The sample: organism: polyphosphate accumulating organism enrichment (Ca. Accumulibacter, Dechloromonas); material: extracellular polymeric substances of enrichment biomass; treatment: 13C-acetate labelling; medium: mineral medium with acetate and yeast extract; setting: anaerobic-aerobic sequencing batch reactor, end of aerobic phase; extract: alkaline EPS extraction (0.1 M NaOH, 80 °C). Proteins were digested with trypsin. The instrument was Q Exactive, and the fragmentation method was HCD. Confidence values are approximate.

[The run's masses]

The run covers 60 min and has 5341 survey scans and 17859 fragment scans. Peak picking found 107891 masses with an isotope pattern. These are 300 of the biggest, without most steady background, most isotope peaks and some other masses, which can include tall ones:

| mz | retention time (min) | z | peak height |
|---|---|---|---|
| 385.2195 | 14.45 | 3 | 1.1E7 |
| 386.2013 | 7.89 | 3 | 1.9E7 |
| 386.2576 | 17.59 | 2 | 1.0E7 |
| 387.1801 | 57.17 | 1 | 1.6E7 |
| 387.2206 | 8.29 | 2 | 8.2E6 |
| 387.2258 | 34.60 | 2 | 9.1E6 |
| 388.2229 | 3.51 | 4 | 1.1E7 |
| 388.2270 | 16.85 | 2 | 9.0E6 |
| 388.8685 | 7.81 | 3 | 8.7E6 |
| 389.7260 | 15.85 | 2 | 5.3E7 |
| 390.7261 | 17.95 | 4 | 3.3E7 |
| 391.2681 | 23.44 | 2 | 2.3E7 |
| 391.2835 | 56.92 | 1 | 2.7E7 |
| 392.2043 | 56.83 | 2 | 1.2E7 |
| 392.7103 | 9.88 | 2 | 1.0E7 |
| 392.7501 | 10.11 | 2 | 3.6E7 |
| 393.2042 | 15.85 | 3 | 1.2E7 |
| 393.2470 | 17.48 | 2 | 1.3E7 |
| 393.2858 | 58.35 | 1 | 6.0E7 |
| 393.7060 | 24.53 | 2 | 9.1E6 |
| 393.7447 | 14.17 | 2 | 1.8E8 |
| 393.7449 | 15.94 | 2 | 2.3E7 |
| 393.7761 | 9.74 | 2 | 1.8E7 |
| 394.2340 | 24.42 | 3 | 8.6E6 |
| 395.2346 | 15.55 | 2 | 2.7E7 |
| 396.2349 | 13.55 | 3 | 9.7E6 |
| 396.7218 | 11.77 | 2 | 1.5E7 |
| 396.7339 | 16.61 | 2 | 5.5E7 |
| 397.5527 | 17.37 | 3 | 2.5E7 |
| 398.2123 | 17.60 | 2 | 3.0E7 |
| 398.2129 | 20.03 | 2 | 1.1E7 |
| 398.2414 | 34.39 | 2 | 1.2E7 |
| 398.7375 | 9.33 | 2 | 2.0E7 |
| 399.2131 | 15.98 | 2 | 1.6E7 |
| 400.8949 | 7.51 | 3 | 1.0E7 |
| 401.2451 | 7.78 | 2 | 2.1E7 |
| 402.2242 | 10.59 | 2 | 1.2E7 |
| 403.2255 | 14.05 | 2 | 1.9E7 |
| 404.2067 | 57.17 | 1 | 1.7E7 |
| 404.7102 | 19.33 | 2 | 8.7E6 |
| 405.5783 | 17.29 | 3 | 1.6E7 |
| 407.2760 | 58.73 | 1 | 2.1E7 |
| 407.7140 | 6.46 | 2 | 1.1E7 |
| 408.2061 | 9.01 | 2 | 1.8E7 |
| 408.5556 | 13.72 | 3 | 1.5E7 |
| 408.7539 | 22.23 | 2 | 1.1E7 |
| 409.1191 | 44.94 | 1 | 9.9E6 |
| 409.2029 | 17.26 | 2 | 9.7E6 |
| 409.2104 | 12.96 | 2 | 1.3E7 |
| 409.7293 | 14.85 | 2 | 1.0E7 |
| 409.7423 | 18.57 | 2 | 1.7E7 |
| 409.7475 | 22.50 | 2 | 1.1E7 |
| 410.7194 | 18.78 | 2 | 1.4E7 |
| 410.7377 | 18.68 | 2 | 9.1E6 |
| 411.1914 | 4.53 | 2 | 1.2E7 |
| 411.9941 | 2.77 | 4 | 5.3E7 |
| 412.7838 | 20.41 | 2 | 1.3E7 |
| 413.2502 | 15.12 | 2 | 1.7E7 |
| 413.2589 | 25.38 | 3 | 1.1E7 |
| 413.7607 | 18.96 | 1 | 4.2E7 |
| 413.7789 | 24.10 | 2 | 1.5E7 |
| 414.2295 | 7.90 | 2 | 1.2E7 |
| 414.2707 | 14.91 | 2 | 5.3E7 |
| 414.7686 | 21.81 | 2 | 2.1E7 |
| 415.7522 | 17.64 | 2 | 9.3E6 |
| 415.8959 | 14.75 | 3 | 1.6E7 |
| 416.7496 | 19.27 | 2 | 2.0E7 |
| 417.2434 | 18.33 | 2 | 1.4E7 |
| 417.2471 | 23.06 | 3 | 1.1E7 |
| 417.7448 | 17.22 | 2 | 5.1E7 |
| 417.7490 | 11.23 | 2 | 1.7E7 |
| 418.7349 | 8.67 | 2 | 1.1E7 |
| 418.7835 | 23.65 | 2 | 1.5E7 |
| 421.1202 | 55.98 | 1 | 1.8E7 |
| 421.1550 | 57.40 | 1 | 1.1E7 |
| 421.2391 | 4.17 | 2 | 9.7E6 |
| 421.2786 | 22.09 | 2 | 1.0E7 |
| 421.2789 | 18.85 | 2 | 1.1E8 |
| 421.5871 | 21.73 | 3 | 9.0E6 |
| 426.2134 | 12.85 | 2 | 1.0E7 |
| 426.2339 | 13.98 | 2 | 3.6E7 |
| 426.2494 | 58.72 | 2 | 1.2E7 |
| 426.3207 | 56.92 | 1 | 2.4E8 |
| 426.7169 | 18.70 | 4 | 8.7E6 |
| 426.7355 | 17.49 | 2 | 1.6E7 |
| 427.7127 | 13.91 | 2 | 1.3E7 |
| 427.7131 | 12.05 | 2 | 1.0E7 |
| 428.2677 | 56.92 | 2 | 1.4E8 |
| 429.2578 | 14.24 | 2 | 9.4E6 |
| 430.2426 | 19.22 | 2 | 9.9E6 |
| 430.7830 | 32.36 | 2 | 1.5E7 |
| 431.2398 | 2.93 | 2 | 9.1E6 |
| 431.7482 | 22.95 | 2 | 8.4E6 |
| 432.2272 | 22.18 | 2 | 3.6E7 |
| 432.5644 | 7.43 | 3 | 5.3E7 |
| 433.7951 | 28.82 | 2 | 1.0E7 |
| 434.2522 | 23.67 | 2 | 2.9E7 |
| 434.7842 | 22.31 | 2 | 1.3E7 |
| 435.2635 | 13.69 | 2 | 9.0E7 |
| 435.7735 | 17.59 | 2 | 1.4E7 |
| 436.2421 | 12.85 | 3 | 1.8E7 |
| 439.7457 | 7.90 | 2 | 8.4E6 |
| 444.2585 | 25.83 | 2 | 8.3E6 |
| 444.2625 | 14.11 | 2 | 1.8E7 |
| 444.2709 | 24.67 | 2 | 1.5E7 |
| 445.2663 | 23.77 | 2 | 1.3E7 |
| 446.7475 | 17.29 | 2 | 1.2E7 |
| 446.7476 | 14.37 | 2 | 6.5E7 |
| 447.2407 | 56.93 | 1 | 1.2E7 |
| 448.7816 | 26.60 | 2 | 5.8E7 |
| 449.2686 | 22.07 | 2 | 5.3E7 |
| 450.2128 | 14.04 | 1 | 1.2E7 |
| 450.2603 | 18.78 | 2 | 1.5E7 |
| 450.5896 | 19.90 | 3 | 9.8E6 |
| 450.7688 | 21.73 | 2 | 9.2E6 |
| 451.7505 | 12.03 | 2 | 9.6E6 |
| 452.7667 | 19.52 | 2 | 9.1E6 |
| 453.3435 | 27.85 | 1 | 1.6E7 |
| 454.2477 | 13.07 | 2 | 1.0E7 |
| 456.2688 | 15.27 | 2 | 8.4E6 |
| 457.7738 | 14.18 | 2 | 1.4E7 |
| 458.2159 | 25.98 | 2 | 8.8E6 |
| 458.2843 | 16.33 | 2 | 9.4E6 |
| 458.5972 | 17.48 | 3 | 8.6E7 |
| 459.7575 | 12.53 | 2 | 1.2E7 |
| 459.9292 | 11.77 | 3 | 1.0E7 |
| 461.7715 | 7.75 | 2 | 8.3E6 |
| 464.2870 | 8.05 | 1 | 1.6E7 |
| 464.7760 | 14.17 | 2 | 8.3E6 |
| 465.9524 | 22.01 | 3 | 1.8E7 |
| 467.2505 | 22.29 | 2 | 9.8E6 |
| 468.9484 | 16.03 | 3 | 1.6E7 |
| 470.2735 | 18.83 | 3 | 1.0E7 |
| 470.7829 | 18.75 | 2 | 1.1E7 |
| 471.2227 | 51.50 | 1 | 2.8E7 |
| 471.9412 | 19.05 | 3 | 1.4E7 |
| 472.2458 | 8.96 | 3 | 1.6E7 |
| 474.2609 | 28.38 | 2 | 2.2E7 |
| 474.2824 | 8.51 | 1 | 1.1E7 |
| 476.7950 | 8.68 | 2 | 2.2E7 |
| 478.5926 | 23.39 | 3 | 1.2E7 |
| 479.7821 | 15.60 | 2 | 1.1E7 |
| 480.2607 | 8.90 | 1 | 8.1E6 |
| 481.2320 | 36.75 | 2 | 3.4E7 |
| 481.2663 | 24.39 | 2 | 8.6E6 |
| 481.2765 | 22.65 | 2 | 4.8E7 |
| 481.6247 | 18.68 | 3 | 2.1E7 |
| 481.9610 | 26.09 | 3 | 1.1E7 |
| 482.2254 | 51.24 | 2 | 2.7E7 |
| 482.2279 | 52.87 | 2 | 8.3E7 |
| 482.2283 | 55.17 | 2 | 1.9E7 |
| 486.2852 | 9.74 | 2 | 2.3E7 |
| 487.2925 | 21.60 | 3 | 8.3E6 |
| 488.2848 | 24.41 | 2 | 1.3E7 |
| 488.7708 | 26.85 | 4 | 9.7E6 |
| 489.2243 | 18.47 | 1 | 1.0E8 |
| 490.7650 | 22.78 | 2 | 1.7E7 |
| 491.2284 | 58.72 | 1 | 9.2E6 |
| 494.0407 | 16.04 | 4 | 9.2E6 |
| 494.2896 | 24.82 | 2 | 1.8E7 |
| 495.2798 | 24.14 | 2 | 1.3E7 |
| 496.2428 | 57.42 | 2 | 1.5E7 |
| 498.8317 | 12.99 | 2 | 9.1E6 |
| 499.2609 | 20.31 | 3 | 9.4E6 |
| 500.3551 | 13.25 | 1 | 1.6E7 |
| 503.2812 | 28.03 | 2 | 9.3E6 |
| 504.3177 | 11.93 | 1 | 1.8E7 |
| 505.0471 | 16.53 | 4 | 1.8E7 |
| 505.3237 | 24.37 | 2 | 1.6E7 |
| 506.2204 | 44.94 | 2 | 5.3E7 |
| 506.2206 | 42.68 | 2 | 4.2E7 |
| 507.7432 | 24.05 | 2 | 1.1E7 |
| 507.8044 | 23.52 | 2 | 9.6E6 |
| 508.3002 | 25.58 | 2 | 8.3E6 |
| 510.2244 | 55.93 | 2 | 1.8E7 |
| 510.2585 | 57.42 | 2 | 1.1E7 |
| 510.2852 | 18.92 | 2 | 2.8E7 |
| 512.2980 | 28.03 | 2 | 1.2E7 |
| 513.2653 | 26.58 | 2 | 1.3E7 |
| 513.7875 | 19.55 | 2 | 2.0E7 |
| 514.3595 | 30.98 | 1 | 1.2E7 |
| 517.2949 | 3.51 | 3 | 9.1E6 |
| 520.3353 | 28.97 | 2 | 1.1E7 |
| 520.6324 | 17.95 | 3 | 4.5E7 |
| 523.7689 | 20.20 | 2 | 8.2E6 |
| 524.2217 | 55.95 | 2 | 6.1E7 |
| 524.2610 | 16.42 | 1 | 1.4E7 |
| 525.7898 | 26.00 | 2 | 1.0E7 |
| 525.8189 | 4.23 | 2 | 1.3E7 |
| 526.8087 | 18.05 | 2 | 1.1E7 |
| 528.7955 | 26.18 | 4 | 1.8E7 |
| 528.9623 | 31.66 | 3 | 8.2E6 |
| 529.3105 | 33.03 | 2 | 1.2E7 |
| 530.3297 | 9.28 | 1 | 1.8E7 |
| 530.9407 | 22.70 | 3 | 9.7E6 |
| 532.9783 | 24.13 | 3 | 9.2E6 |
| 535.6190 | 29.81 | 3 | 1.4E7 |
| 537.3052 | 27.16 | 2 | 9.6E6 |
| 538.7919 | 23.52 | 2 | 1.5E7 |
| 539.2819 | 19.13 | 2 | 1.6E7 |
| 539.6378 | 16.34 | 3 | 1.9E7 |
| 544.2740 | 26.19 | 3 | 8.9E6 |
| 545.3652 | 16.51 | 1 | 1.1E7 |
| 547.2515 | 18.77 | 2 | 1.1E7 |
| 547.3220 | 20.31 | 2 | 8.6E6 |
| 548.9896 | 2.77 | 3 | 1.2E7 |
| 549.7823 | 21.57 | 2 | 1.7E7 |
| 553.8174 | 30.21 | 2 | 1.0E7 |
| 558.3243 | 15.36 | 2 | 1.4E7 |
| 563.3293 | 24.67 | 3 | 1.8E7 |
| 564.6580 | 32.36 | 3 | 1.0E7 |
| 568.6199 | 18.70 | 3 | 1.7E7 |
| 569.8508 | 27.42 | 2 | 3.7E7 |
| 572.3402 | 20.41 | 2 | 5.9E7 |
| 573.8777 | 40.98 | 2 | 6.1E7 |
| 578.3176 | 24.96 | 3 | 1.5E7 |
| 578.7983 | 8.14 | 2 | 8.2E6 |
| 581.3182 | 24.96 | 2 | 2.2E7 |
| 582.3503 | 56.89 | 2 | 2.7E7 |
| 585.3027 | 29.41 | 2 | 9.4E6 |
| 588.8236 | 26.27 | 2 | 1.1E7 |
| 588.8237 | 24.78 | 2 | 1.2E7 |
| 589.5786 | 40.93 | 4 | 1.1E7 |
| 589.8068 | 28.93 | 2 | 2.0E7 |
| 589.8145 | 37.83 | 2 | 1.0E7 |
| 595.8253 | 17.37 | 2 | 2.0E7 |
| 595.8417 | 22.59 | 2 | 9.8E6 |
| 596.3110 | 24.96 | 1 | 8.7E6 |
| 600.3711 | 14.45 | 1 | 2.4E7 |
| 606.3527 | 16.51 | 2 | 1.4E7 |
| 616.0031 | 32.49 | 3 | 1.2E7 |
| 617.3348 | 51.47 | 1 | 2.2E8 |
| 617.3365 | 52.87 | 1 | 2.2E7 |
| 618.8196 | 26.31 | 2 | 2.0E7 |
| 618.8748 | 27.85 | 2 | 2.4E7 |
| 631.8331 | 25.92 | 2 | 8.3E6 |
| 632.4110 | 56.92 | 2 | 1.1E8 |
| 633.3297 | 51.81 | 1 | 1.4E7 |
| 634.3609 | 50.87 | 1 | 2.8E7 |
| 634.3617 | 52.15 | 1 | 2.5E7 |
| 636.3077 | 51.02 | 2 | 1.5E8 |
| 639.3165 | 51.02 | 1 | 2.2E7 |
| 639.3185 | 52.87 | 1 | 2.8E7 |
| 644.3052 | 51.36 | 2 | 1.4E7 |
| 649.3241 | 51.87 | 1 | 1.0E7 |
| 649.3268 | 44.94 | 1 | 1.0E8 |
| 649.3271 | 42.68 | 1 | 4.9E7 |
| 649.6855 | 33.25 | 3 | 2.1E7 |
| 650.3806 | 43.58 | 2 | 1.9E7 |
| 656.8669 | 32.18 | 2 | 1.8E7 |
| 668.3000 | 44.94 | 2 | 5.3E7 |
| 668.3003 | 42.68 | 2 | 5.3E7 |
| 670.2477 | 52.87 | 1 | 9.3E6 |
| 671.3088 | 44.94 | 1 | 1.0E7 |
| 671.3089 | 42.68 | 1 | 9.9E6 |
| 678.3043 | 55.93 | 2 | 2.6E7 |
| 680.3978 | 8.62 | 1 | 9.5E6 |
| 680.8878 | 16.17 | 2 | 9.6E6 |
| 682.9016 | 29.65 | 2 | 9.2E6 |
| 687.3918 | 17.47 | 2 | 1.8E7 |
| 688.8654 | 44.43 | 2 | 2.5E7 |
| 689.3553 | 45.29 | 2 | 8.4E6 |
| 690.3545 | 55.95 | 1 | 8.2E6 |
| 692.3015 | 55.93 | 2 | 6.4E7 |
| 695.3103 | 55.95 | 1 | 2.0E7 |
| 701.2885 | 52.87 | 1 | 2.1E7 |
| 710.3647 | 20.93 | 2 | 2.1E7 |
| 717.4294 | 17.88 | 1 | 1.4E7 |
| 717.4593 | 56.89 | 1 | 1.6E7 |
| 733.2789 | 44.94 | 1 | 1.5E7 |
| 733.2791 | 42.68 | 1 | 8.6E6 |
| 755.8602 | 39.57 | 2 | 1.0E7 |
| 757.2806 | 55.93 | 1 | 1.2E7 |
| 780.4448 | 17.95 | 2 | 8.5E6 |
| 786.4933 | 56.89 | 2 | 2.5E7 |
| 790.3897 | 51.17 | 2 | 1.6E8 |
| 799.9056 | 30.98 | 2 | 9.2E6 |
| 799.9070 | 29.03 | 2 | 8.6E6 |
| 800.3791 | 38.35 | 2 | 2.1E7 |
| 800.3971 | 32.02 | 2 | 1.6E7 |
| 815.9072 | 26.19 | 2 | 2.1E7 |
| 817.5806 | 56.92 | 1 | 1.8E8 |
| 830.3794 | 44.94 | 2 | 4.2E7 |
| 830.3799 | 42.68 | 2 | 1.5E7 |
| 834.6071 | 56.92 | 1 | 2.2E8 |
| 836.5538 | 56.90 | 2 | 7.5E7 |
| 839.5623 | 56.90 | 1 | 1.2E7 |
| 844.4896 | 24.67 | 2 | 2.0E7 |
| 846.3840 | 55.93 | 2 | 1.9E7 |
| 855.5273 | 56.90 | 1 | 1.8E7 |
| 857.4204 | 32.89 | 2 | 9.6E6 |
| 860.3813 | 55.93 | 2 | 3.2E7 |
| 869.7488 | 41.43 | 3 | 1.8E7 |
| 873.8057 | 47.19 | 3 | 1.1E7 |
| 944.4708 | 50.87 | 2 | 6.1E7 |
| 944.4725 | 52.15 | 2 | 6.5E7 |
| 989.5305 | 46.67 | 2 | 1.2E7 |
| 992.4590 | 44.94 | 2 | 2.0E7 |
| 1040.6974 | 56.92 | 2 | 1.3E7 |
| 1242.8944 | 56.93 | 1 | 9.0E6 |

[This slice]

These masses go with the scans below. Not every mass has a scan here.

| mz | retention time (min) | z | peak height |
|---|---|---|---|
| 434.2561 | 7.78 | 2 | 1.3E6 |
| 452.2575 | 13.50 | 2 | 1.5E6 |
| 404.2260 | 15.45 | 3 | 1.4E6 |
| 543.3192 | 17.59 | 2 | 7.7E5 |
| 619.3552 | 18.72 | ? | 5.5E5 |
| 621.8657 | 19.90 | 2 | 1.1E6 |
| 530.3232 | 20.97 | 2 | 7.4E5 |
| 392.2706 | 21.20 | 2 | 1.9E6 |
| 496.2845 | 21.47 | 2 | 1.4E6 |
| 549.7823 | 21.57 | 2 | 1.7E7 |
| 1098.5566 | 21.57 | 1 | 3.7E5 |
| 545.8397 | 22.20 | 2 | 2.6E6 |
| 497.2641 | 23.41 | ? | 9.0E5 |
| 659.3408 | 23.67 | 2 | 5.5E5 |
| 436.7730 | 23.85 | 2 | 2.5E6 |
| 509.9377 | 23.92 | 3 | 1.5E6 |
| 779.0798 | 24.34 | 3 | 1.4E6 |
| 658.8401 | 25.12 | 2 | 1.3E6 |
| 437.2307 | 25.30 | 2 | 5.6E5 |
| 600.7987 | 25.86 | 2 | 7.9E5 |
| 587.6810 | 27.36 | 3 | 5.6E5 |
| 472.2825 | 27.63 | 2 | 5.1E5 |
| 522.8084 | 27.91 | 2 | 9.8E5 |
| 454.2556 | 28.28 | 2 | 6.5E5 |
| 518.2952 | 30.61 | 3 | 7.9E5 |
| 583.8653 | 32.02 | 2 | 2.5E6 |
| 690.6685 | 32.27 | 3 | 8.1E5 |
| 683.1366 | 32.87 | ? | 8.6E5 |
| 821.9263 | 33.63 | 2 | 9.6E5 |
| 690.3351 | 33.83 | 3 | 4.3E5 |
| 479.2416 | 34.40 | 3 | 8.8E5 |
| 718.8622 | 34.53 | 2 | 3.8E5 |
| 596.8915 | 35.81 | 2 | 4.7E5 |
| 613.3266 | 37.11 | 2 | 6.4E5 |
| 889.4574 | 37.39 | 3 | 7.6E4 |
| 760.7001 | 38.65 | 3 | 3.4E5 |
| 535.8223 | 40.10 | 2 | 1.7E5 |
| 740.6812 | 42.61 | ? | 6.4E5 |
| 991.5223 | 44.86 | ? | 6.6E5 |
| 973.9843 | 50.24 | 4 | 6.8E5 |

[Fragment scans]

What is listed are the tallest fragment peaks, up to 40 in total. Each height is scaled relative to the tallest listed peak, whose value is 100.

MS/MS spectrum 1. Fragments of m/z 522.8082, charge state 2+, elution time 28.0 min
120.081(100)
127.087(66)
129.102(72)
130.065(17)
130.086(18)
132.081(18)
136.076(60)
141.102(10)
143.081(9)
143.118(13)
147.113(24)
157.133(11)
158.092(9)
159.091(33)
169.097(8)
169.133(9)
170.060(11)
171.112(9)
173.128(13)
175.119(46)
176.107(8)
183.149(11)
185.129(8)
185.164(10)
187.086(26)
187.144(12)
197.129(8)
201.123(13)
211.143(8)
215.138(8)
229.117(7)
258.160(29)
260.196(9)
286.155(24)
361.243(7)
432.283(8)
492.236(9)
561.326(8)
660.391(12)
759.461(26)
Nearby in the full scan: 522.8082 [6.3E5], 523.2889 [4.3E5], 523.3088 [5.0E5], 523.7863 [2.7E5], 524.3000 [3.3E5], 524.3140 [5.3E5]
What it could be:
- VWVVEATLK [99%]
Interpreted peaks: 129.10 y1-H2O; 130.09 y1-NH3; 147.11 y1; 159.09 immonium W; 258.16 a2; 260.20 y2; 286.16 b2; 361.24 y3; 432.28 y4; 561.33 y5; 660.39 y6; 759.46 y7

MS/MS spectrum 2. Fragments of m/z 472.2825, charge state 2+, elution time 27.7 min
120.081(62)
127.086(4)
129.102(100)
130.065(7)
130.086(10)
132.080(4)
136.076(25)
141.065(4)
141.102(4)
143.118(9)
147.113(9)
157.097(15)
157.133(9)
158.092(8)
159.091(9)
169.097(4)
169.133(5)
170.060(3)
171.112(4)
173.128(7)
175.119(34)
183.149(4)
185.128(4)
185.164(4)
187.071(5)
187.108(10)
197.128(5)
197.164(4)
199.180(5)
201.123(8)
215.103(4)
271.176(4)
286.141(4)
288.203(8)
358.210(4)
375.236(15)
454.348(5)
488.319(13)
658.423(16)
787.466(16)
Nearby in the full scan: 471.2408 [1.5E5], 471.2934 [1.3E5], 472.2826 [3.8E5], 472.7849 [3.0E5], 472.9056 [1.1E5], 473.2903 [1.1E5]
What it could be:
- GVEGLISLR [99%]
Interpreted peaks: 129.10 a2; 143.12 GL-CO internal; 157.10 b2; 158.09 y1-NH3; 171.11 GL internal; 173.13 IS-CO internal; 175.12 y1; 187.07 EG internal; 201.12 IS internal; 271.18 y2-NH3; 286.14 b3; 288.20 y2; 358.21 y3-NH3; 375.24 y3; 488.32 y4; 658.42 y6; 787.47 y7

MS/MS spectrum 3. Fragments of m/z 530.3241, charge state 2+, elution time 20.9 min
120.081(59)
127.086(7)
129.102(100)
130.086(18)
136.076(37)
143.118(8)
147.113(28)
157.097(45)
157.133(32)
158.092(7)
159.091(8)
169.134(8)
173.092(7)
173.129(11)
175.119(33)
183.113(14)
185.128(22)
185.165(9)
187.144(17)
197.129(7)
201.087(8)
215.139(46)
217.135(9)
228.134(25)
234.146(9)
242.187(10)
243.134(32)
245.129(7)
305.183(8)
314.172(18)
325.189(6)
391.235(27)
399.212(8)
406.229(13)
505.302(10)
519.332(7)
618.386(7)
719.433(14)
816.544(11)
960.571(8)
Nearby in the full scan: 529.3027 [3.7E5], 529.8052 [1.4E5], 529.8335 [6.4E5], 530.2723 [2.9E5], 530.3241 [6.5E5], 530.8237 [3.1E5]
What it could be:
- VGALTIVTASK [99%]
Interpreted peaks: 129.10 a2; 130.09 y1-NH3; 147.11 y1; 157.10 b2; 228.13 b3; 234.15 y2; 305.18 y3; 406.23 y4; 505.30 y5; 618.39 y6; 719.43 y7; 960.57 y10

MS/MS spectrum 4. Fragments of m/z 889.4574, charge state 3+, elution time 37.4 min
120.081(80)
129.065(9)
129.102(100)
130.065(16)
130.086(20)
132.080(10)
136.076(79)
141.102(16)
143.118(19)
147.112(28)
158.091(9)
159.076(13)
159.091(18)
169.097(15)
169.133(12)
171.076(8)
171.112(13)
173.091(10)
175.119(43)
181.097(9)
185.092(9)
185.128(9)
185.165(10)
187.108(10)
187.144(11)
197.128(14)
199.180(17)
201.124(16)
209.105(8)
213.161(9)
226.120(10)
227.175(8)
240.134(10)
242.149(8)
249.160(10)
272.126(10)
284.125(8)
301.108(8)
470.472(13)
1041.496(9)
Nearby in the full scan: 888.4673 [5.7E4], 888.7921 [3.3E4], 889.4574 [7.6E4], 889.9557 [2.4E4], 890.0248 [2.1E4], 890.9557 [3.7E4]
What it could be: unidentified

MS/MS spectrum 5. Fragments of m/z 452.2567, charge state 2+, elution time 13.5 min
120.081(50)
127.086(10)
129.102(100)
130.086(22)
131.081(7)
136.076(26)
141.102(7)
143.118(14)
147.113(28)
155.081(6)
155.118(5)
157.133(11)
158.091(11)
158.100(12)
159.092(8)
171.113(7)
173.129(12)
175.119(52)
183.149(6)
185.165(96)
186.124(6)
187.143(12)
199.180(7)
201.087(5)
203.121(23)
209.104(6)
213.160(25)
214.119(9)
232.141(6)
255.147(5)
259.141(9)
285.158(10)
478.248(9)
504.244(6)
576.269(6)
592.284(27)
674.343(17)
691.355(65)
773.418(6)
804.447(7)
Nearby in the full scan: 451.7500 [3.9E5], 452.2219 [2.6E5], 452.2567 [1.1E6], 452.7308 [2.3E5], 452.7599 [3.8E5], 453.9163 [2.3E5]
What it could be:
- VIVNAMTR [99%]
Interpreted peaks: 158.09 y1-NH3; 175.12 y1; 185.17 a2; 213.16 b2; 259.14 y2-NH3; 285.16 VNA internal; 478.25 y4; 592.28 y5; 691.36 y6; 804.45 y7

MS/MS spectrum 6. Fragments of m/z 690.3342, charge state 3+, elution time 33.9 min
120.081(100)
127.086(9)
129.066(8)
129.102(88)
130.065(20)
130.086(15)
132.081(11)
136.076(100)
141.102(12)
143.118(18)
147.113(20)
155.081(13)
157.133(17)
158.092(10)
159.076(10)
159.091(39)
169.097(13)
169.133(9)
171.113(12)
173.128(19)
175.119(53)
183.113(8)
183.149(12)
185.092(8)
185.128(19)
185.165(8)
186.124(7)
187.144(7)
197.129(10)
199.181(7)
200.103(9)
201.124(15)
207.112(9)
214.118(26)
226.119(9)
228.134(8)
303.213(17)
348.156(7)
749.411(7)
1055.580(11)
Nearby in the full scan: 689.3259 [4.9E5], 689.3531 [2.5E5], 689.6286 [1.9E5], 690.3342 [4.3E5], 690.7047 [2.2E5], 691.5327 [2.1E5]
What it could be:
- MNDAGAVMLLTSDGQFRGGK at M+1 [30%]
- MN[+0.9840]DAGAVMLLTSDGQFRGGK [25%]
Interpreted peaks for the first candidate: 120.08 immonium F; 129.10 y1-H2O; 130.09 y1-NH3; 147.11 y1; 186.12 y2-H2O; 749.41 y7

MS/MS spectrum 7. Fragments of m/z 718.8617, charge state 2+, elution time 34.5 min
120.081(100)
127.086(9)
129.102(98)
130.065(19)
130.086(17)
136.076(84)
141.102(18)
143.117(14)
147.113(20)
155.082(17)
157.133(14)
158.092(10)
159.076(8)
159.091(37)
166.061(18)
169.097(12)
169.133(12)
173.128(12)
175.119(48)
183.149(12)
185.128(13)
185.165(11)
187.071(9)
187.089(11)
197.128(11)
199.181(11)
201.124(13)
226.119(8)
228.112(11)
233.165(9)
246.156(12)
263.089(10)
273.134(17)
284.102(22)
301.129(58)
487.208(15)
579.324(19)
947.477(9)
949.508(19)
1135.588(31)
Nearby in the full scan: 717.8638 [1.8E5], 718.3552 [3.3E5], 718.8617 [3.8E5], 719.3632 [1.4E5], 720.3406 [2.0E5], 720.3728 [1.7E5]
What it could be:
- YHWALADYLQR at M+1 [75%]
Interpreted peaks: 136.08 immonium Y; 158.09 y1-NH3; 159.09 immonium W; 175.12 y1; 273.13 a2; 301.13 b2; 487.21 b3; 579.32 y4; 949.51 y8; 1135.59 y9

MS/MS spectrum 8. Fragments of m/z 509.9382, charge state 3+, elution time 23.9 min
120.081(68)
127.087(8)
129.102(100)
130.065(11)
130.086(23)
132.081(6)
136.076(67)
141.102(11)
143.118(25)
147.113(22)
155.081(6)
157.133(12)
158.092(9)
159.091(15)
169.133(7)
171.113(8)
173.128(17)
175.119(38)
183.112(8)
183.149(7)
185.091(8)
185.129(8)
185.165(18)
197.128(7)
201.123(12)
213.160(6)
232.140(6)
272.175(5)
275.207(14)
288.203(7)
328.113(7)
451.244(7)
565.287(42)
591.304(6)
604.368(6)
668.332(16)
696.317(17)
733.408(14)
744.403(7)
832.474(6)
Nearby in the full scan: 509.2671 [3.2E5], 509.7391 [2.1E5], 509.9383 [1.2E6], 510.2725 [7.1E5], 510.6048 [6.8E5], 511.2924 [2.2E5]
What it could be:
- RFFNMVEESIKK [99%]
Interpreted peaks: 120.08 immonium F; 129.10 y1-H2O; 130.09 y1-NH3; 147.11 y1; 275.21 y2; 451.24 b3; 565.29 b4; 604.37 y5; 733.41 y6; 832.47 y7

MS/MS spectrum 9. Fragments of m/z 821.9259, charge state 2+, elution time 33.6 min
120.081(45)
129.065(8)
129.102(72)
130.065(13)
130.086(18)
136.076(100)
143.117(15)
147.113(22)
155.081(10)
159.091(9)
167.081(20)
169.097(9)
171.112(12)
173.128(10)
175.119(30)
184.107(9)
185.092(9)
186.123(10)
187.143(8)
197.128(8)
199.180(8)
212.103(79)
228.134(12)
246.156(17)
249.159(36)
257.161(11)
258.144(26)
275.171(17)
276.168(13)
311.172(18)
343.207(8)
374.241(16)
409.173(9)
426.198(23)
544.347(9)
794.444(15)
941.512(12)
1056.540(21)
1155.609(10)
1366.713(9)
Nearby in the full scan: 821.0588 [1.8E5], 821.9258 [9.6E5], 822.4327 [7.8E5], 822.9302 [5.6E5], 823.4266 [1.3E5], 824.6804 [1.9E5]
What it could be:
- LYPNVDFYSGIVQK [99%]
Interpreted peaks: 120.08 immonium F; 129.10 y1-H2O; 130.09 y1-NH3; 136.08 immonium Y; 143.12 GI-CO internal; 147.11 y1; 171.11 GI internal; 184.11 PN-CO internal; 212.10 PN internal; 228.13 VQ internal; 249.16 a2; 257.16 y2-H2O; 258.14 y2-NH3; 275.17 y2; 311.17 PNV internal; 374.24 y3; 426.20 PNVD internal; 544.35 y5; 794.44 y7; 941.51 y8; 1056.54 y9; 1155.61 y10; 1366.71 y12

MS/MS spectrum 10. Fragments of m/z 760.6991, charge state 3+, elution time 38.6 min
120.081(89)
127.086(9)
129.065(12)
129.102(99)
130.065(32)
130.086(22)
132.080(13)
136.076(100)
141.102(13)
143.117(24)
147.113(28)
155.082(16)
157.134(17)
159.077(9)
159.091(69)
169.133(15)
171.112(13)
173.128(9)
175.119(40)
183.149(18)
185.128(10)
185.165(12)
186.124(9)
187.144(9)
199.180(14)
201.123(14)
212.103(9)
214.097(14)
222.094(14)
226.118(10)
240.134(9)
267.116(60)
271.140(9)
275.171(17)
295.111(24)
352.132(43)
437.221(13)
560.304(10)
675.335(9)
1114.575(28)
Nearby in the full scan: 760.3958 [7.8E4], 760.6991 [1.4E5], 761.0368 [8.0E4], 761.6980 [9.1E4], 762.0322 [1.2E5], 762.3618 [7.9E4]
What it could be:
- MYGIWWAGAEPDVKDVADGAK at M+1 [90%]
Interpreted peaks: 129.07 AG internal; 129.10 y1-H2O; 130.09 y1-NH3; 136.08 immonium Y; 143.12 GI-CO internal; 147.11 y1; 159.09 immonium W; 171.11 GI internal; 201.12 y2-NH3; 267.12 a2; 275.17 y3; 295.11 b2; 352.13 b3; 560.30 y6; 675.34 y7; 1114.58 y11

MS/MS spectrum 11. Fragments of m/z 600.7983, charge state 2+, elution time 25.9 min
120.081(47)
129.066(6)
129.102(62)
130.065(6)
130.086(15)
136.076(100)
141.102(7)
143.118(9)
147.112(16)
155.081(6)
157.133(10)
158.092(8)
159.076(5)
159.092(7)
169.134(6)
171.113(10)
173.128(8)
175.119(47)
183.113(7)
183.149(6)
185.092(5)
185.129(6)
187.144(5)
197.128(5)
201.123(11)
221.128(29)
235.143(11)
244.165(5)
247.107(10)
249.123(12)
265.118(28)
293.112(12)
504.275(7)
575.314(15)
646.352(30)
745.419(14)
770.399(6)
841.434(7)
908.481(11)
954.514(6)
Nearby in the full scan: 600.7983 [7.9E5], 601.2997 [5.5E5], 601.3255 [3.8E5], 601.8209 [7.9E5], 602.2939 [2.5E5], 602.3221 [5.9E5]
What it could be:
- EYYVAALTDR [99%]
Interpreted peaks: 136.08 immonium Y; 143.12 VA-CO internal; 157.13 AL-CO internal; 158.09 y1-NH3; 171.11 VA internal; 175.12 y1; 185.13 AL internal; 265.12 a2; 293.11 b2; 504.28 y4; 575.31 y5; 646.35 y6; 745.42 y7; 908.48 y8

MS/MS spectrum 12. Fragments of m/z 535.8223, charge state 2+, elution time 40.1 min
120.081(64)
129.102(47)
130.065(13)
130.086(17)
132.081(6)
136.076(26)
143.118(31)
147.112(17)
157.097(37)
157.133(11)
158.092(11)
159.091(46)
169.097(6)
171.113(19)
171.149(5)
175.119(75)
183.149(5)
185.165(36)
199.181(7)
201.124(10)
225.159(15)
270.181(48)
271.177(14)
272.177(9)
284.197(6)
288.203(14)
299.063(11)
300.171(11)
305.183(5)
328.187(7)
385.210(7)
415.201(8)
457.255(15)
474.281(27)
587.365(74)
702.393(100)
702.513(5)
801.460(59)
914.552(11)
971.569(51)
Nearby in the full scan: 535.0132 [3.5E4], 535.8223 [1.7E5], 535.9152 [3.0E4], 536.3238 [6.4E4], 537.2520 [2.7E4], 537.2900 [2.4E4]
What it could be:
- VGIVDLWLR [99%]
Interpreted peaks: 129.10 a2; 143.12 GI-CO internal; 157.10 b2; 158.09 y1-NH3; 159.09 immonium W; 171.11 GI internal; 175.12 y1; 270.18 b3; 271.18 y2-NH3; 272.18 LW-CO internal; 288.20 y2; 300.17 LW internal; 328.19 IVD internal; 385.21 GIVD internal; 457.26 y3-NH3; 474.28 y3; 587.37 y4; 702.39 y5; 801.46 y6; 914.55 y7; 971.57 y8

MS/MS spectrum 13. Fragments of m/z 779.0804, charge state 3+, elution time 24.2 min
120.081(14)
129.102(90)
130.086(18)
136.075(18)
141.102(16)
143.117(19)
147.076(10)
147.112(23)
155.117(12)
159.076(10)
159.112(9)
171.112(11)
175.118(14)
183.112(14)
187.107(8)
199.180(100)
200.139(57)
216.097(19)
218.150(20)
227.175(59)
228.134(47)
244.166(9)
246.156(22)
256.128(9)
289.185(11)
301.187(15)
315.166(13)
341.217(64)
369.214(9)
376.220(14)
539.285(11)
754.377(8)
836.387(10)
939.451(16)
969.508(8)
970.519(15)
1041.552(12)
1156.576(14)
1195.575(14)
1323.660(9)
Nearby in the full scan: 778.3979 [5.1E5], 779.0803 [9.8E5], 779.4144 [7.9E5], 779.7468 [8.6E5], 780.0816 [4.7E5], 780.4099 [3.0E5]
What it could be:
- IINISSVN[+0.9840]GLKGQAGQTNYSAAK [85%]
Interpreted peaks: 129.10 y1-H2O; 130.09 y1-NH3; 136.08 immonium Y; 143.12 GL-CO internal; 147.11 y1; 159.08 SA internal; 159.11 SV-CO internal; 171.11 GL internal; 187.11 SV internal; 199.18 a2; 200.14 y2-H2O; 216.10 TN internal; 218.15 y2; 227.18 b2; 228.13 IN internal; 289.19 y3; 315.17 NIS internal; 341.22 b3; 376.22 y4; 539.29 y5; 754.38 y7; 939.45 y9; 1195.58 y12; 1323.66 y13

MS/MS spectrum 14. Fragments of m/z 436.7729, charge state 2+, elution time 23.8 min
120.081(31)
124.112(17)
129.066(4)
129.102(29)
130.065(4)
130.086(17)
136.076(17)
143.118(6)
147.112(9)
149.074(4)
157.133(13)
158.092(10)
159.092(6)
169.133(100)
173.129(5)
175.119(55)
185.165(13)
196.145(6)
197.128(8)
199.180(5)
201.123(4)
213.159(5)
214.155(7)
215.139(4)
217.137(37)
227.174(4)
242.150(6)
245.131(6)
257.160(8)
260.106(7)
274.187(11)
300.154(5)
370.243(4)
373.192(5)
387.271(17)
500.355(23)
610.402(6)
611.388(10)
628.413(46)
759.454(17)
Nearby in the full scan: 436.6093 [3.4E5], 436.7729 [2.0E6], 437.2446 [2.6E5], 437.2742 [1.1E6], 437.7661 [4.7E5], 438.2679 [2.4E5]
What it could be:
- LMQILVR [99%]
Interpreted peaks: 158.09 y1-NH3; 175.12 y1; 185.17 LV-CO internal; 199.18 IL-CO internal; 213.16 LV internal; 214.16 QI-CO internal; 217.14 a2; 227.17 IL internal; 242.15 QI internal; 245.13 b2; 257.16 y2-NH3; 260.11 MQ internal; 274.19 y2; 370.24 y3-NH3; 373.19 b3; 387.27 y3; 500.36 y4; 611.39 y5-NH3; 628.41 y5; 759.45 y6

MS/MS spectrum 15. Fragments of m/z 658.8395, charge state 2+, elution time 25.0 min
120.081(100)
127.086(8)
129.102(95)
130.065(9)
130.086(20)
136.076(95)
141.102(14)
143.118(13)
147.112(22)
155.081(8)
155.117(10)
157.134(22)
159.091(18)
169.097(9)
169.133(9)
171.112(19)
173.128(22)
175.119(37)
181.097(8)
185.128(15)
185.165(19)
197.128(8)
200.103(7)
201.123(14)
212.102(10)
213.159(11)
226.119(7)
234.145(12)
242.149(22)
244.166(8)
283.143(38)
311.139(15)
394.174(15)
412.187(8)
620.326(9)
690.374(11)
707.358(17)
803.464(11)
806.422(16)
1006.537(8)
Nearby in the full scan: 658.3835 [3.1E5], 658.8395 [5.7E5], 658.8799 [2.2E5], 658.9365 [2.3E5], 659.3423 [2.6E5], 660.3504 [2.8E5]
What it could be:
- FYTVVSGDTLSK [99%]
Interpreted peaks: 120.08 immonium F; 129.10 y1-H2O; 130.09 y1-NH3; 136.08 immonium Y; 147.11 y1; 173.13 TV-CO internal; 201.12 TV internal; 234.15 y2; 283.14 a2; 311.14 b2; 394.17 b3-H2O; 412.19 b3; 620.33 y6; 707.36 y7; 806.42 y8; 1006.54 y10

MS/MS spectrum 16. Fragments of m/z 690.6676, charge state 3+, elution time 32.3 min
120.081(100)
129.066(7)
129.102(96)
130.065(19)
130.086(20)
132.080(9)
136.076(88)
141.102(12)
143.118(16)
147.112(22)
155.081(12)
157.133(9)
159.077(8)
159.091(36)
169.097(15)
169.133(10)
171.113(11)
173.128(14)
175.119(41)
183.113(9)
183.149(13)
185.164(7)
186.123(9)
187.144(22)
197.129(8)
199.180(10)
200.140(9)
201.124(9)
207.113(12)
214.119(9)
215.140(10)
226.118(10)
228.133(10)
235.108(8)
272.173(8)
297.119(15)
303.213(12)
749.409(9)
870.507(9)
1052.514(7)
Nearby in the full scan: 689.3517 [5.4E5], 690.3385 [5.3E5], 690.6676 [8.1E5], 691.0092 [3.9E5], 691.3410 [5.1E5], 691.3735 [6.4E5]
What it could be:
- MN[+0.9840]DAGAVMLLTSDGQFRGGK at M+1 [45%]
- MNDAGAVMLLTSDGQFRGGK at M+2 [15%]
Interpreted peaks for the first candidate: 120.08 immonium F; 129.10 y1-H2O; 130.09 y1-NH3; 147.11 y1; 186.12 y2-H2O; 228.13 GAV internal; 749.41 y7; 1052.51 y10

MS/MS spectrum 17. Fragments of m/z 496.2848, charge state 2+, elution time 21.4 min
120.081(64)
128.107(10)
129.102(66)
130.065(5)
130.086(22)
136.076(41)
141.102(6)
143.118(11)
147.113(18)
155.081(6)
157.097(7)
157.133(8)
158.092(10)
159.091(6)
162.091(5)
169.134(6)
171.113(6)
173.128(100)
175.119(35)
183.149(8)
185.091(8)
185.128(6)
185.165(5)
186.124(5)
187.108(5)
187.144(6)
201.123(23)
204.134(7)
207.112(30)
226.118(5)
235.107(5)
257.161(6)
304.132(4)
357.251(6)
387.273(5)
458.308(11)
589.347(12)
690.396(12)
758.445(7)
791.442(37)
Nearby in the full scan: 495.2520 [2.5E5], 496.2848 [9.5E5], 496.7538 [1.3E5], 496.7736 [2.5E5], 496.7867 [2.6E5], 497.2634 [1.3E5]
What it could be:
- SITTMAIVR [99%]
Interpreted peaks: 158.09 y1-NH3; 173.13 a2; 175.12 y1; 201.12 b2; 257.16 y2-NH3; 304.13 TMA internal; 387.27 y3; 458.31 y4; 589.35 y5; 690.40 y6; 791.44 y7

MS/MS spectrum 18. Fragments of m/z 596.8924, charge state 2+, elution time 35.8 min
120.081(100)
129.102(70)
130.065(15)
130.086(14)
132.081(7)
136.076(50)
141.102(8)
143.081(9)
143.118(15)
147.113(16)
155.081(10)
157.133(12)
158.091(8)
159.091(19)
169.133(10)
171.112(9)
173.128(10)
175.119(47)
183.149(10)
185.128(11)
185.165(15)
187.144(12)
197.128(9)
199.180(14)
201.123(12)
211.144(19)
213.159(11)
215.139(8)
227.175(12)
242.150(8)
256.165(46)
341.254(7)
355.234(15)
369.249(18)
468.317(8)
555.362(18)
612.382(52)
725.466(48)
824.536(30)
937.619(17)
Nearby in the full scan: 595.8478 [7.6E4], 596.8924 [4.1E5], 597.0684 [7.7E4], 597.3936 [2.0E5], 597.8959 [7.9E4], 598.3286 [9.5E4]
What it could be:
- AAILVLGPLVAR [99%]
Interpreted peaks: 143.08 b2; 158.09 y1-NH3; 175.12 y1; 256.17 b3; 341.25 a4; 369.25 b4; 468.32 b5; 555.36 y5; 612.38 y6; 725.47 y7; 824.54 y8; 937.62 y9

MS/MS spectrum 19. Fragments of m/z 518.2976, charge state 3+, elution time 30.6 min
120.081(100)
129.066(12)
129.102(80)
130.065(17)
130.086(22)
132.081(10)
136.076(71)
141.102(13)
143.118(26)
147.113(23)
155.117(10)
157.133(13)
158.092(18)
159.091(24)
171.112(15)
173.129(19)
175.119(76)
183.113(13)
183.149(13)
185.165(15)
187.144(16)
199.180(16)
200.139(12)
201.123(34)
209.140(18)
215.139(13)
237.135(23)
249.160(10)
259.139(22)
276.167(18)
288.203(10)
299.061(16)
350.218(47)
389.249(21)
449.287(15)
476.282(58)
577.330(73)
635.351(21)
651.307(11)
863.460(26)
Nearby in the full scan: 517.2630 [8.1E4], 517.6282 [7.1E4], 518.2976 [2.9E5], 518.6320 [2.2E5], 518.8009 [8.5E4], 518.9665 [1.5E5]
What it could be:
- LVHVEGIDITSITR [90%]
Interpreted peaks: 158.09 y1-NH3; 175.12 y1; 185.17 a2; 259.14 y2-NH3; 276.17 y2; 350.22 b3; 389.25 y3; 449.29 b4; 476.28 y4; 577.33 y5; 635.35 b6; 863.46 b8

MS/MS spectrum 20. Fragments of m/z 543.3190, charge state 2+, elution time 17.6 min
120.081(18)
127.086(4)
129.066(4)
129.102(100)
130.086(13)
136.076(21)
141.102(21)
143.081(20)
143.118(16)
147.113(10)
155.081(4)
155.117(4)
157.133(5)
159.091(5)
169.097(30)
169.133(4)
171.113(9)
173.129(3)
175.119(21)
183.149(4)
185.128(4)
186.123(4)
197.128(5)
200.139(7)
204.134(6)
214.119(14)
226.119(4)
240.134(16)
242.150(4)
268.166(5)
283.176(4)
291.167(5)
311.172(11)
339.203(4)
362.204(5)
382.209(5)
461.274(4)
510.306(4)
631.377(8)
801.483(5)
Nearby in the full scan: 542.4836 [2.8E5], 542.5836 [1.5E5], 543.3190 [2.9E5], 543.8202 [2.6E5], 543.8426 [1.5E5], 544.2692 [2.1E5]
What it could be:
- AAAAGIGLVASGK [99%]
Interpreted peaks: 129.10 y1-H2O; 130.09 y1-NH3; 143.08 b2; 147.11 y1; 186.12 a3; 204.13 y2; 214.12 b3; 242.15 AGI internal; 291.17 y3; 362.20 y4; 461.27 y5; 631.38 y7; 801.48 y9

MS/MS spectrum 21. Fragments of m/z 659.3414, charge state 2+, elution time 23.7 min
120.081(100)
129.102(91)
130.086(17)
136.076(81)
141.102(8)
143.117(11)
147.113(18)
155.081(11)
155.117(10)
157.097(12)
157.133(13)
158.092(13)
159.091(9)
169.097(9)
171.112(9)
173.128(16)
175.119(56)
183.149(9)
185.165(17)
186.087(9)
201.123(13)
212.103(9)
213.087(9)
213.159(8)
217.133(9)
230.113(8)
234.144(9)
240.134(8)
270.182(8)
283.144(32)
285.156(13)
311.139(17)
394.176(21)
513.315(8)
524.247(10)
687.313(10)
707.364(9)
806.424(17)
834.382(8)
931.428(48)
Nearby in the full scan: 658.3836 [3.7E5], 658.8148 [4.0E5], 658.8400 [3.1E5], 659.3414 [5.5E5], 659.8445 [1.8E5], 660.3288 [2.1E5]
What it could be:
- FYTVVSGDTLSK at M+1 [90%]
Interpreted peaks: 120.08 immonium F; 129.10 y1-H2O; 130.09 y1-NH3; 136.08 immonium Y; 147.11 y1; 173.13 TV-CO internal; 201.12 TV internal; 234.14 y2; 283.14 a2; 311.14 b2; 394.18 b3-H2O; 806.42 y8

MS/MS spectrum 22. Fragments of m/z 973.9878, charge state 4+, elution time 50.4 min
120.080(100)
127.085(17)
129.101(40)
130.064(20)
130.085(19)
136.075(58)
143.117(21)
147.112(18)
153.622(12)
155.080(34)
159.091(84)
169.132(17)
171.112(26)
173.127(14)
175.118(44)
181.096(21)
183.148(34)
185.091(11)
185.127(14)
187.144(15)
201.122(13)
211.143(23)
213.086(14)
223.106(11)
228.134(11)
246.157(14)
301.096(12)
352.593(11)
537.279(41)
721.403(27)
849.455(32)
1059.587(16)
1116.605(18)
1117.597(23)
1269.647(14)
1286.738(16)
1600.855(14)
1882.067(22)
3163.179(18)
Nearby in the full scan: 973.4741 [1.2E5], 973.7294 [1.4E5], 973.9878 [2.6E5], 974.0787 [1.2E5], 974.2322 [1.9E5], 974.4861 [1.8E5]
What it could be:
- GISSYPHPWLMPDFWQFPTVSMGLGPIQAIYQAR at M+2 [90%]
Interpreted peaks: 120.08 immonium F; 127.09 GP-CO internal; 136.08 immonium Y; 143.12 a2; 155.08 GP internal; 159.09 immonium W; 171.11 b2; 173.13 IS-CO internal; 175.12 y1; 183.15 PI-CO internal; 185.09 PD-CO internal; 185.13 AI internal; 201.12 IS internal; 211.14 PI internal; 213.09 PD internal; 228.13 GLG internal; 246.16 y2; 537.28 y4; 721.40 y6; 849.46 y7; 1059.59 y9; 1116.61 y10; 1286.74 y12

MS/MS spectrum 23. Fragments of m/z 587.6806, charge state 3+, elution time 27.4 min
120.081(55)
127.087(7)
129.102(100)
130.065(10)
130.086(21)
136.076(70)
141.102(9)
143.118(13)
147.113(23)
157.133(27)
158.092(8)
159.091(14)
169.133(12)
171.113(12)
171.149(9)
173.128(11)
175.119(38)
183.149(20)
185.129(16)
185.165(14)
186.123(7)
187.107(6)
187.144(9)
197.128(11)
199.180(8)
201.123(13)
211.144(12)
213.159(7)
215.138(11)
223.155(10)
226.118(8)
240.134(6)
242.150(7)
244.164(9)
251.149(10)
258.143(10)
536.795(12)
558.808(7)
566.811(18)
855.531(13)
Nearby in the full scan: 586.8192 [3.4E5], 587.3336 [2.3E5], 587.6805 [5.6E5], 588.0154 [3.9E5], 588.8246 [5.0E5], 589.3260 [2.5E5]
What it could be:
- LADTIAAHLPLKLEQK [60%]
Interpreted peaks: 129.10 y1-H2O; 130.09 y1-NH3; 147.11 y1; 157.13 a2; 185.13 b2; 258.14 y2-NH3; 855.53 y7

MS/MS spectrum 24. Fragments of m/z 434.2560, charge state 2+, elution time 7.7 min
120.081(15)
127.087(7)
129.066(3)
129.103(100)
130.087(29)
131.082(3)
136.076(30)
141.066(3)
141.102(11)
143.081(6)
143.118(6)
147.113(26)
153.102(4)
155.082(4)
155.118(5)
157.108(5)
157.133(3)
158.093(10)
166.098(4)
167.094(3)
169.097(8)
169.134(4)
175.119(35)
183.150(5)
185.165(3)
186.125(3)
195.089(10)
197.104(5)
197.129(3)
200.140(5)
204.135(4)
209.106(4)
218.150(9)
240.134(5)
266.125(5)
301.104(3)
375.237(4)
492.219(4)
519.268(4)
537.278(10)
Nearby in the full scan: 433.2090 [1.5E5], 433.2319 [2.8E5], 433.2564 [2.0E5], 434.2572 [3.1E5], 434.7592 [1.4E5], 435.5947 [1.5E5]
What it could be:
- HGALSAIAK [98%]
Interpreted peaks: 129.10 y1-H2O; 130.09 y1-NH3; 147.11 y1; 167.09 a2; 195.09 b2; 200.14 y2-H2O; 218.15 y2; 266.13 b3; 519.27 b6-H2O; 537.28 b6

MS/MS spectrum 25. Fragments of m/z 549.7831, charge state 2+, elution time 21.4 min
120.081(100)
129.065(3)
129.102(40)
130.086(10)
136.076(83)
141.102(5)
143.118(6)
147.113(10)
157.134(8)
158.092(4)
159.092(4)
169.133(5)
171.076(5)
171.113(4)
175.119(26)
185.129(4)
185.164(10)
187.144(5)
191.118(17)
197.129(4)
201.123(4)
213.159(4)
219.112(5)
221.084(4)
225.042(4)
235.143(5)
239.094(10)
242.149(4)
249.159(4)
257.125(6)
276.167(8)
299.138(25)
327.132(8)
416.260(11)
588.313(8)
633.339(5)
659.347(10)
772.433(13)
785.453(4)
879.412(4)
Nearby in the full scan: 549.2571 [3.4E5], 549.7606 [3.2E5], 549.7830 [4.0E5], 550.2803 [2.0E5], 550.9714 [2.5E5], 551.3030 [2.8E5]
What it could be:
- YYLAGDGAIR [99%]
Interpreted peaks: 136.08 immonium Y; 158.09 y1-NH3; 175.12 y1; 242.15 LAG internal; 299.14 a2; 327.13 b2; 416.26 y4; 588.31 y6; 659.35 y7; 772.43 y8

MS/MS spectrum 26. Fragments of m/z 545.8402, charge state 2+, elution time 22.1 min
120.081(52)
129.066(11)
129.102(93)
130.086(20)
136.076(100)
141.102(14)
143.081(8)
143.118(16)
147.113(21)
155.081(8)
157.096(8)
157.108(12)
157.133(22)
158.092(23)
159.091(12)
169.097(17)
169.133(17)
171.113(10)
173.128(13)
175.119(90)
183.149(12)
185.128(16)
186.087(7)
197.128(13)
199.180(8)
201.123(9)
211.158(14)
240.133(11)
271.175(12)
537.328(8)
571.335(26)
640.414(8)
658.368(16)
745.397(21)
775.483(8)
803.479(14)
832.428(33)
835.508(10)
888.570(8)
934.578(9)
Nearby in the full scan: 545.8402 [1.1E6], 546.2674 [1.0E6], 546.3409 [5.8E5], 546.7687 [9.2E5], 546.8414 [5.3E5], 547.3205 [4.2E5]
What it could be:
- ALAILSPHLR [40%]
Interpreted peaks: 157.11 y1-H2O; 157.13 a2; 158.09 y1-NH3; 175.12 y1; 185.13 b2; 271.18 y2-NH3; 537.33 precursor-NH3++; 775.48 a8; 803.48 b8; 835.51 y7

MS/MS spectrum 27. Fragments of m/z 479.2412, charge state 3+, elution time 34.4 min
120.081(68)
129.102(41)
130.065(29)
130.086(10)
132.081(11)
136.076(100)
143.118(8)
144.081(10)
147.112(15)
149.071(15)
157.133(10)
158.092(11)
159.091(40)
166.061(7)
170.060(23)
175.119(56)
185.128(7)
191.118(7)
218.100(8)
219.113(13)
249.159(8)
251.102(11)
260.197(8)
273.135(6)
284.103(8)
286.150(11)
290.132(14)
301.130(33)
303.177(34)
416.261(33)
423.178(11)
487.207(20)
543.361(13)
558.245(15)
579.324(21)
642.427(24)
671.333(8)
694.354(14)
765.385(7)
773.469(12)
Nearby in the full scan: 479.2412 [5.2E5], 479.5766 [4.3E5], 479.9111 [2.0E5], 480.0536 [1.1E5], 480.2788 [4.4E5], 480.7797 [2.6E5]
What it could be:
- YHWALADYLQR [99%]
Interpreted peaks: 136.08 immonium Y; 157.13 AL-CO internal; 158.09 y1-NH3; 159.09 immonium W; 175.12 y1; 185.13 AL internal; 273.14 a2; 286.15 y2-NH3; 301.13 b2; 303.18 y2; 416.26 y3; 487.21 b3; 558.25 b4; 579.32 y4; 671.33 b5; 694.35 y5; 765.39 y6

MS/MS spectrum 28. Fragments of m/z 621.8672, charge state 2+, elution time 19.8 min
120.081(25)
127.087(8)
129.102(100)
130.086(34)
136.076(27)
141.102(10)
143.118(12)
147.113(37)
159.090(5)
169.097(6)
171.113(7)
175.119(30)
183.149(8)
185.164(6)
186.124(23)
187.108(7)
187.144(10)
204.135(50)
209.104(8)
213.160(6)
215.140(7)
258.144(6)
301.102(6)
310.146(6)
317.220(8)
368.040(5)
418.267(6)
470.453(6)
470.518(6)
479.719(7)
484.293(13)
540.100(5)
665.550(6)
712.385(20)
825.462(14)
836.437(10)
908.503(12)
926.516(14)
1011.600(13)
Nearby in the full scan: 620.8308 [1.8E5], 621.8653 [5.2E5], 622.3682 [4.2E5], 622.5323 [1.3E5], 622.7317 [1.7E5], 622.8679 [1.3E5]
What it could be:
- RVVEPMITLGK [50%]
- RVVEPMITIGK [50%]
Interpreted peaks for the first candidate: 129.10 y1-H2O; 130.09 y1-NH3; 147.11 y1; 186.12 y2-H2O; 187.11 y2-NH3; 204.14 y2; 317.22 y3; 418.27 y4; 484.29 b4; 712.39 b6; 825.46 b7; 908.50 b8-H2O; 926.52 b8

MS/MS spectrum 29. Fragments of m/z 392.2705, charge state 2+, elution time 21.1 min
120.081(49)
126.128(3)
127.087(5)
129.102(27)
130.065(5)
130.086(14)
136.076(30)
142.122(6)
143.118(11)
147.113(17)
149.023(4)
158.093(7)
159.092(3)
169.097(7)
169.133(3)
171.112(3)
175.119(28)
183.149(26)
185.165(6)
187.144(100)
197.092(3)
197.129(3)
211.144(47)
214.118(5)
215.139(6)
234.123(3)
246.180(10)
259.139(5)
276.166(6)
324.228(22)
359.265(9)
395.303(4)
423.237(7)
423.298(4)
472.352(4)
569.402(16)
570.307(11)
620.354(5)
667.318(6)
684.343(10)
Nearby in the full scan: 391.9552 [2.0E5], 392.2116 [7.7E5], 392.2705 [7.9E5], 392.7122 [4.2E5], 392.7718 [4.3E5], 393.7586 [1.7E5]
What it could be:
- TLPLIVK [99%]
Interpreted peaks: 129.10 y1-H2O; 130.09 y1-NH3; 147.11 y1; 187.14 a2; 197.13 b2-H2O; 215.14 b2; 246.18 y2; 324.23 LPL internal; 359.27 y3; 423.30 PLIV internal; 472.35 y4; 569.40 y5

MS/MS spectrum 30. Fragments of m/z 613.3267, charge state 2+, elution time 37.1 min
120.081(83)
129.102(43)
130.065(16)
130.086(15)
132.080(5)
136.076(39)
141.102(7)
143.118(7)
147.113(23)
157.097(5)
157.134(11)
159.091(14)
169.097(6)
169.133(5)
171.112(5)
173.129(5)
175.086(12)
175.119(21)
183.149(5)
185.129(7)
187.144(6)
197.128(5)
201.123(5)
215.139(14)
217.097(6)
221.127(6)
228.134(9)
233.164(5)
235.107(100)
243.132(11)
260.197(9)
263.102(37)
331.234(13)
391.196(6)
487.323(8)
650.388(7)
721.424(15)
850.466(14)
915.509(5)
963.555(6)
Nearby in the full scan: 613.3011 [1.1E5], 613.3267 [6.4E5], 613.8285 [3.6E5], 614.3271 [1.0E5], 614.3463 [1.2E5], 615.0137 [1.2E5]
What it could be:
- DFLEAYGVAIK [99%]
Interpreted peaks: 120.08 immonium F; 129.10 y1-H2O; 130.09 y1-NH3; 136.08 immonium Y; 143.12 VA-CO internal; 147.11 y1; 157.10 GV internal; 157.13 AI-CO internal; 171.11 VA internal; 185.13 AI internal; 215.14 LE-CO internal; 228.13 GVA internal; 235.11 a2; 243.13 LE internal; 260.20 y2; 263.10 b2; 331.23 y3; 391.20 AYGV internal; 487.32 y5; 650.39 y6; 721.42 y7; 850.47 y8; 963.56 y9

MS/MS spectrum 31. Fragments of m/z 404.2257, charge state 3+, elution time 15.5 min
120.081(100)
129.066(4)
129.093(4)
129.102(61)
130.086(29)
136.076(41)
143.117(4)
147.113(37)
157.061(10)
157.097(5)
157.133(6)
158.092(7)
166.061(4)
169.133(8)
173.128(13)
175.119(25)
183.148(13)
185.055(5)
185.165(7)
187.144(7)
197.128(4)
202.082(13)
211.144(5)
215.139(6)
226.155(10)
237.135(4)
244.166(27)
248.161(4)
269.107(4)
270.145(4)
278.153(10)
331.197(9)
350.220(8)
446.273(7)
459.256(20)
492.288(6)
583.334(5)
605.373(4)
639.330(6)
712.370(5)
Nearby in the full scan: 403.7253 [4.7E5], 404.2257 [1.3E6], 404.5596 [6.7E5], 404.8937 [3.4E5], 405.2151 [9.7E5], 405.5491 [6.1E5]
What it could be:
- LVHMSALGASPK [99%]
Interpreted peaks: 129.10 y1-H2O; 130.09 y1-NH3; 147.11 y1; 157.10 y3-H2O++; 185.17 a2; 226.16 y2-H2O; 244.17 y2; 331.20 y3; 350.22 b3; 459.26 y5; 639.33 b6

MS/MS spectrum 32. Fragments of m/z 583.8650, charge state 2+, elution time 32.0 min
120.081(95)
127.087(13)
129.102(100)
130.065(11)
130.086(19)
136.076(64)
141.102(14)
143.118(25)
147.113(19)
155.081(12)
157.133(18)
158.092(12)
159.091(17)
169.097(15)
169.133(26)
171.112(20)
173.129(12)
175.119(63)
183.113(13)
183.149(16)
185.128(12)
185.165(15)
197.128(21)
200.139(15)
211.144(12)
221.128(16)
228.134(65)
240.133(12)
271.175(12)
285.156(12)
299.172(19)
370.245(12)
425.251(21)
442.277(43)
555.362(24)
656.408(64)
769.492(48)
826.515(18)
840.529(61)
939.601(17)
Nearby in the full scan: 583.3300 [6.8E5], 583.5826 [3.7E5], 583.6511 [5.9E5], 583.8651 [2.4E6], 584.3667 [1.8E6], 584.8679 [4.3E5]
What it could be:
- GGIVALTLPVAR [99%]
Interpreted peaks: 158.09 y1-NH3; 175.12 y1; 200.14 a3; 228.13 b3; 425.25 y4-NH3; 442.28 y4; 555.36 y5; 656.41 y6; 769.49 y7; 840.53 y8; 939.60 y9

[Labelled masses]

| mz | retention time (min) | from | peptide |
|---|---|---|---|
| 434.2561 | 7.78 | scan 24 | HGALSAIAK |
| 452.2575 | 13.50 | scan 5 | VIVNAMTR |
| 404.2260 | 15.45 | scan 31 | LVHMSALGASPK |
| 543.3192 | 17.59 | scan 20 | AAAAGIGLVASGK |
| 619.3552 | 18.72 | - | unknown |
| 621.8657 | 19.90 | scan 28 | RVVEPMITLGK (I or L uncertain) |
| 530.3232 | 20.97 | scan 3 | VGALTIVTASK |
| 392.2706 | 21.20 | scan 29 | TLPLIVK |
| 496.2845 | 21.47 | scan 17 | SITTMAIVR |
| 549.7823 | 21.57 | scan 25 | YYLAGDGAIR |
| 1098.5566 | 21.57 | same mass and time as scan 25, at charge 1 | YYLAGDGAIR |
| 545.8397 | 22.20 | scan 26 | ALAILSPHLR (only a guess) |
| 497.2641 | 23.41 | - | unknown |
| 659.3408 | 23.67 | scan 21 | FYTVVSGDTLSK at M+1 |
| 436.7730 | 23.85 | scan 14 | LMQILVR |
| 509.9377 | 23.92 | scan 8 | RFFNMVEESIKK |
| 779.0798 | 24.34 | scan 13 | IINISSVN[+0.9840]GLKGQAGQTNYSAAK |
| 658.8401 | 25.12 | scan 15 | FYTVVSGDTLSK |
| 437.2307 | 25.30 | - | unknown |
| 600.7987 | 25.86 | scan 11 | EYYVAALTDR |
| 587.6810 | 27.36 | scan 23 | LADTIAAHLPLKLEQK (uncertain) |
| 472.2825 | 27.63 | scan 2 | GVEGLISLR |
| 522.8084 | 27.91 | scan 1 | VWVVEATLK |
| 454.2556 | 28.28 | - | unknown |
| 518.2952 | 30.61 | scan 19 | LVHVEGIDITSITR |
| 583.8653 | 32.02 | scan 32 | GGIVALTLPVAR |
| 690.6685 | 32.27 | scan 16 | MN[+0.9840]DAGAVMLLTSDGQFRGGK at M+1 (only a guess) |
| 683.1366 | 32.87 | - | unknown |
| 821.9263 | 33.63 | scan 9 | LYPNVDFYSGIVQK |
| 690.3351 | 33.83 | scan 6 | MNDAGAVMLLTSDGQFRGGK at M+1 (only a guess) |
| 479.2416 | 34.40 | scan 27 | YHWALADYLQR |
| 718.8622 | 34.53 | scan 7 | YHWALADYLQR at M+1 (uncertain) |
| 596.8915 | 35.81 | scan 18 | AAILVLGPLVAR |
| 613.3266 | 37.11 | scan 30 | DFLEAYGVAIK |
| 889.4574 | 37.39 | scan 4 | unknown |
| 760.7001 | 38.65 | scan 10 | MYGIWWAGAEPDVKDVADGAK at M+1 |
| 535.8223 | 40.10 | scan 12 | VGIVDLWLR |
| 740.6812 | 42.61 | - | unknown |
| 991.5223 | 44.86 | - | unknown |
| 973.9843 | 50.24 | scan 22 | GISSYPHPWLMPDFWQFPTVSMGLGPIQAIYQAR at M+2 |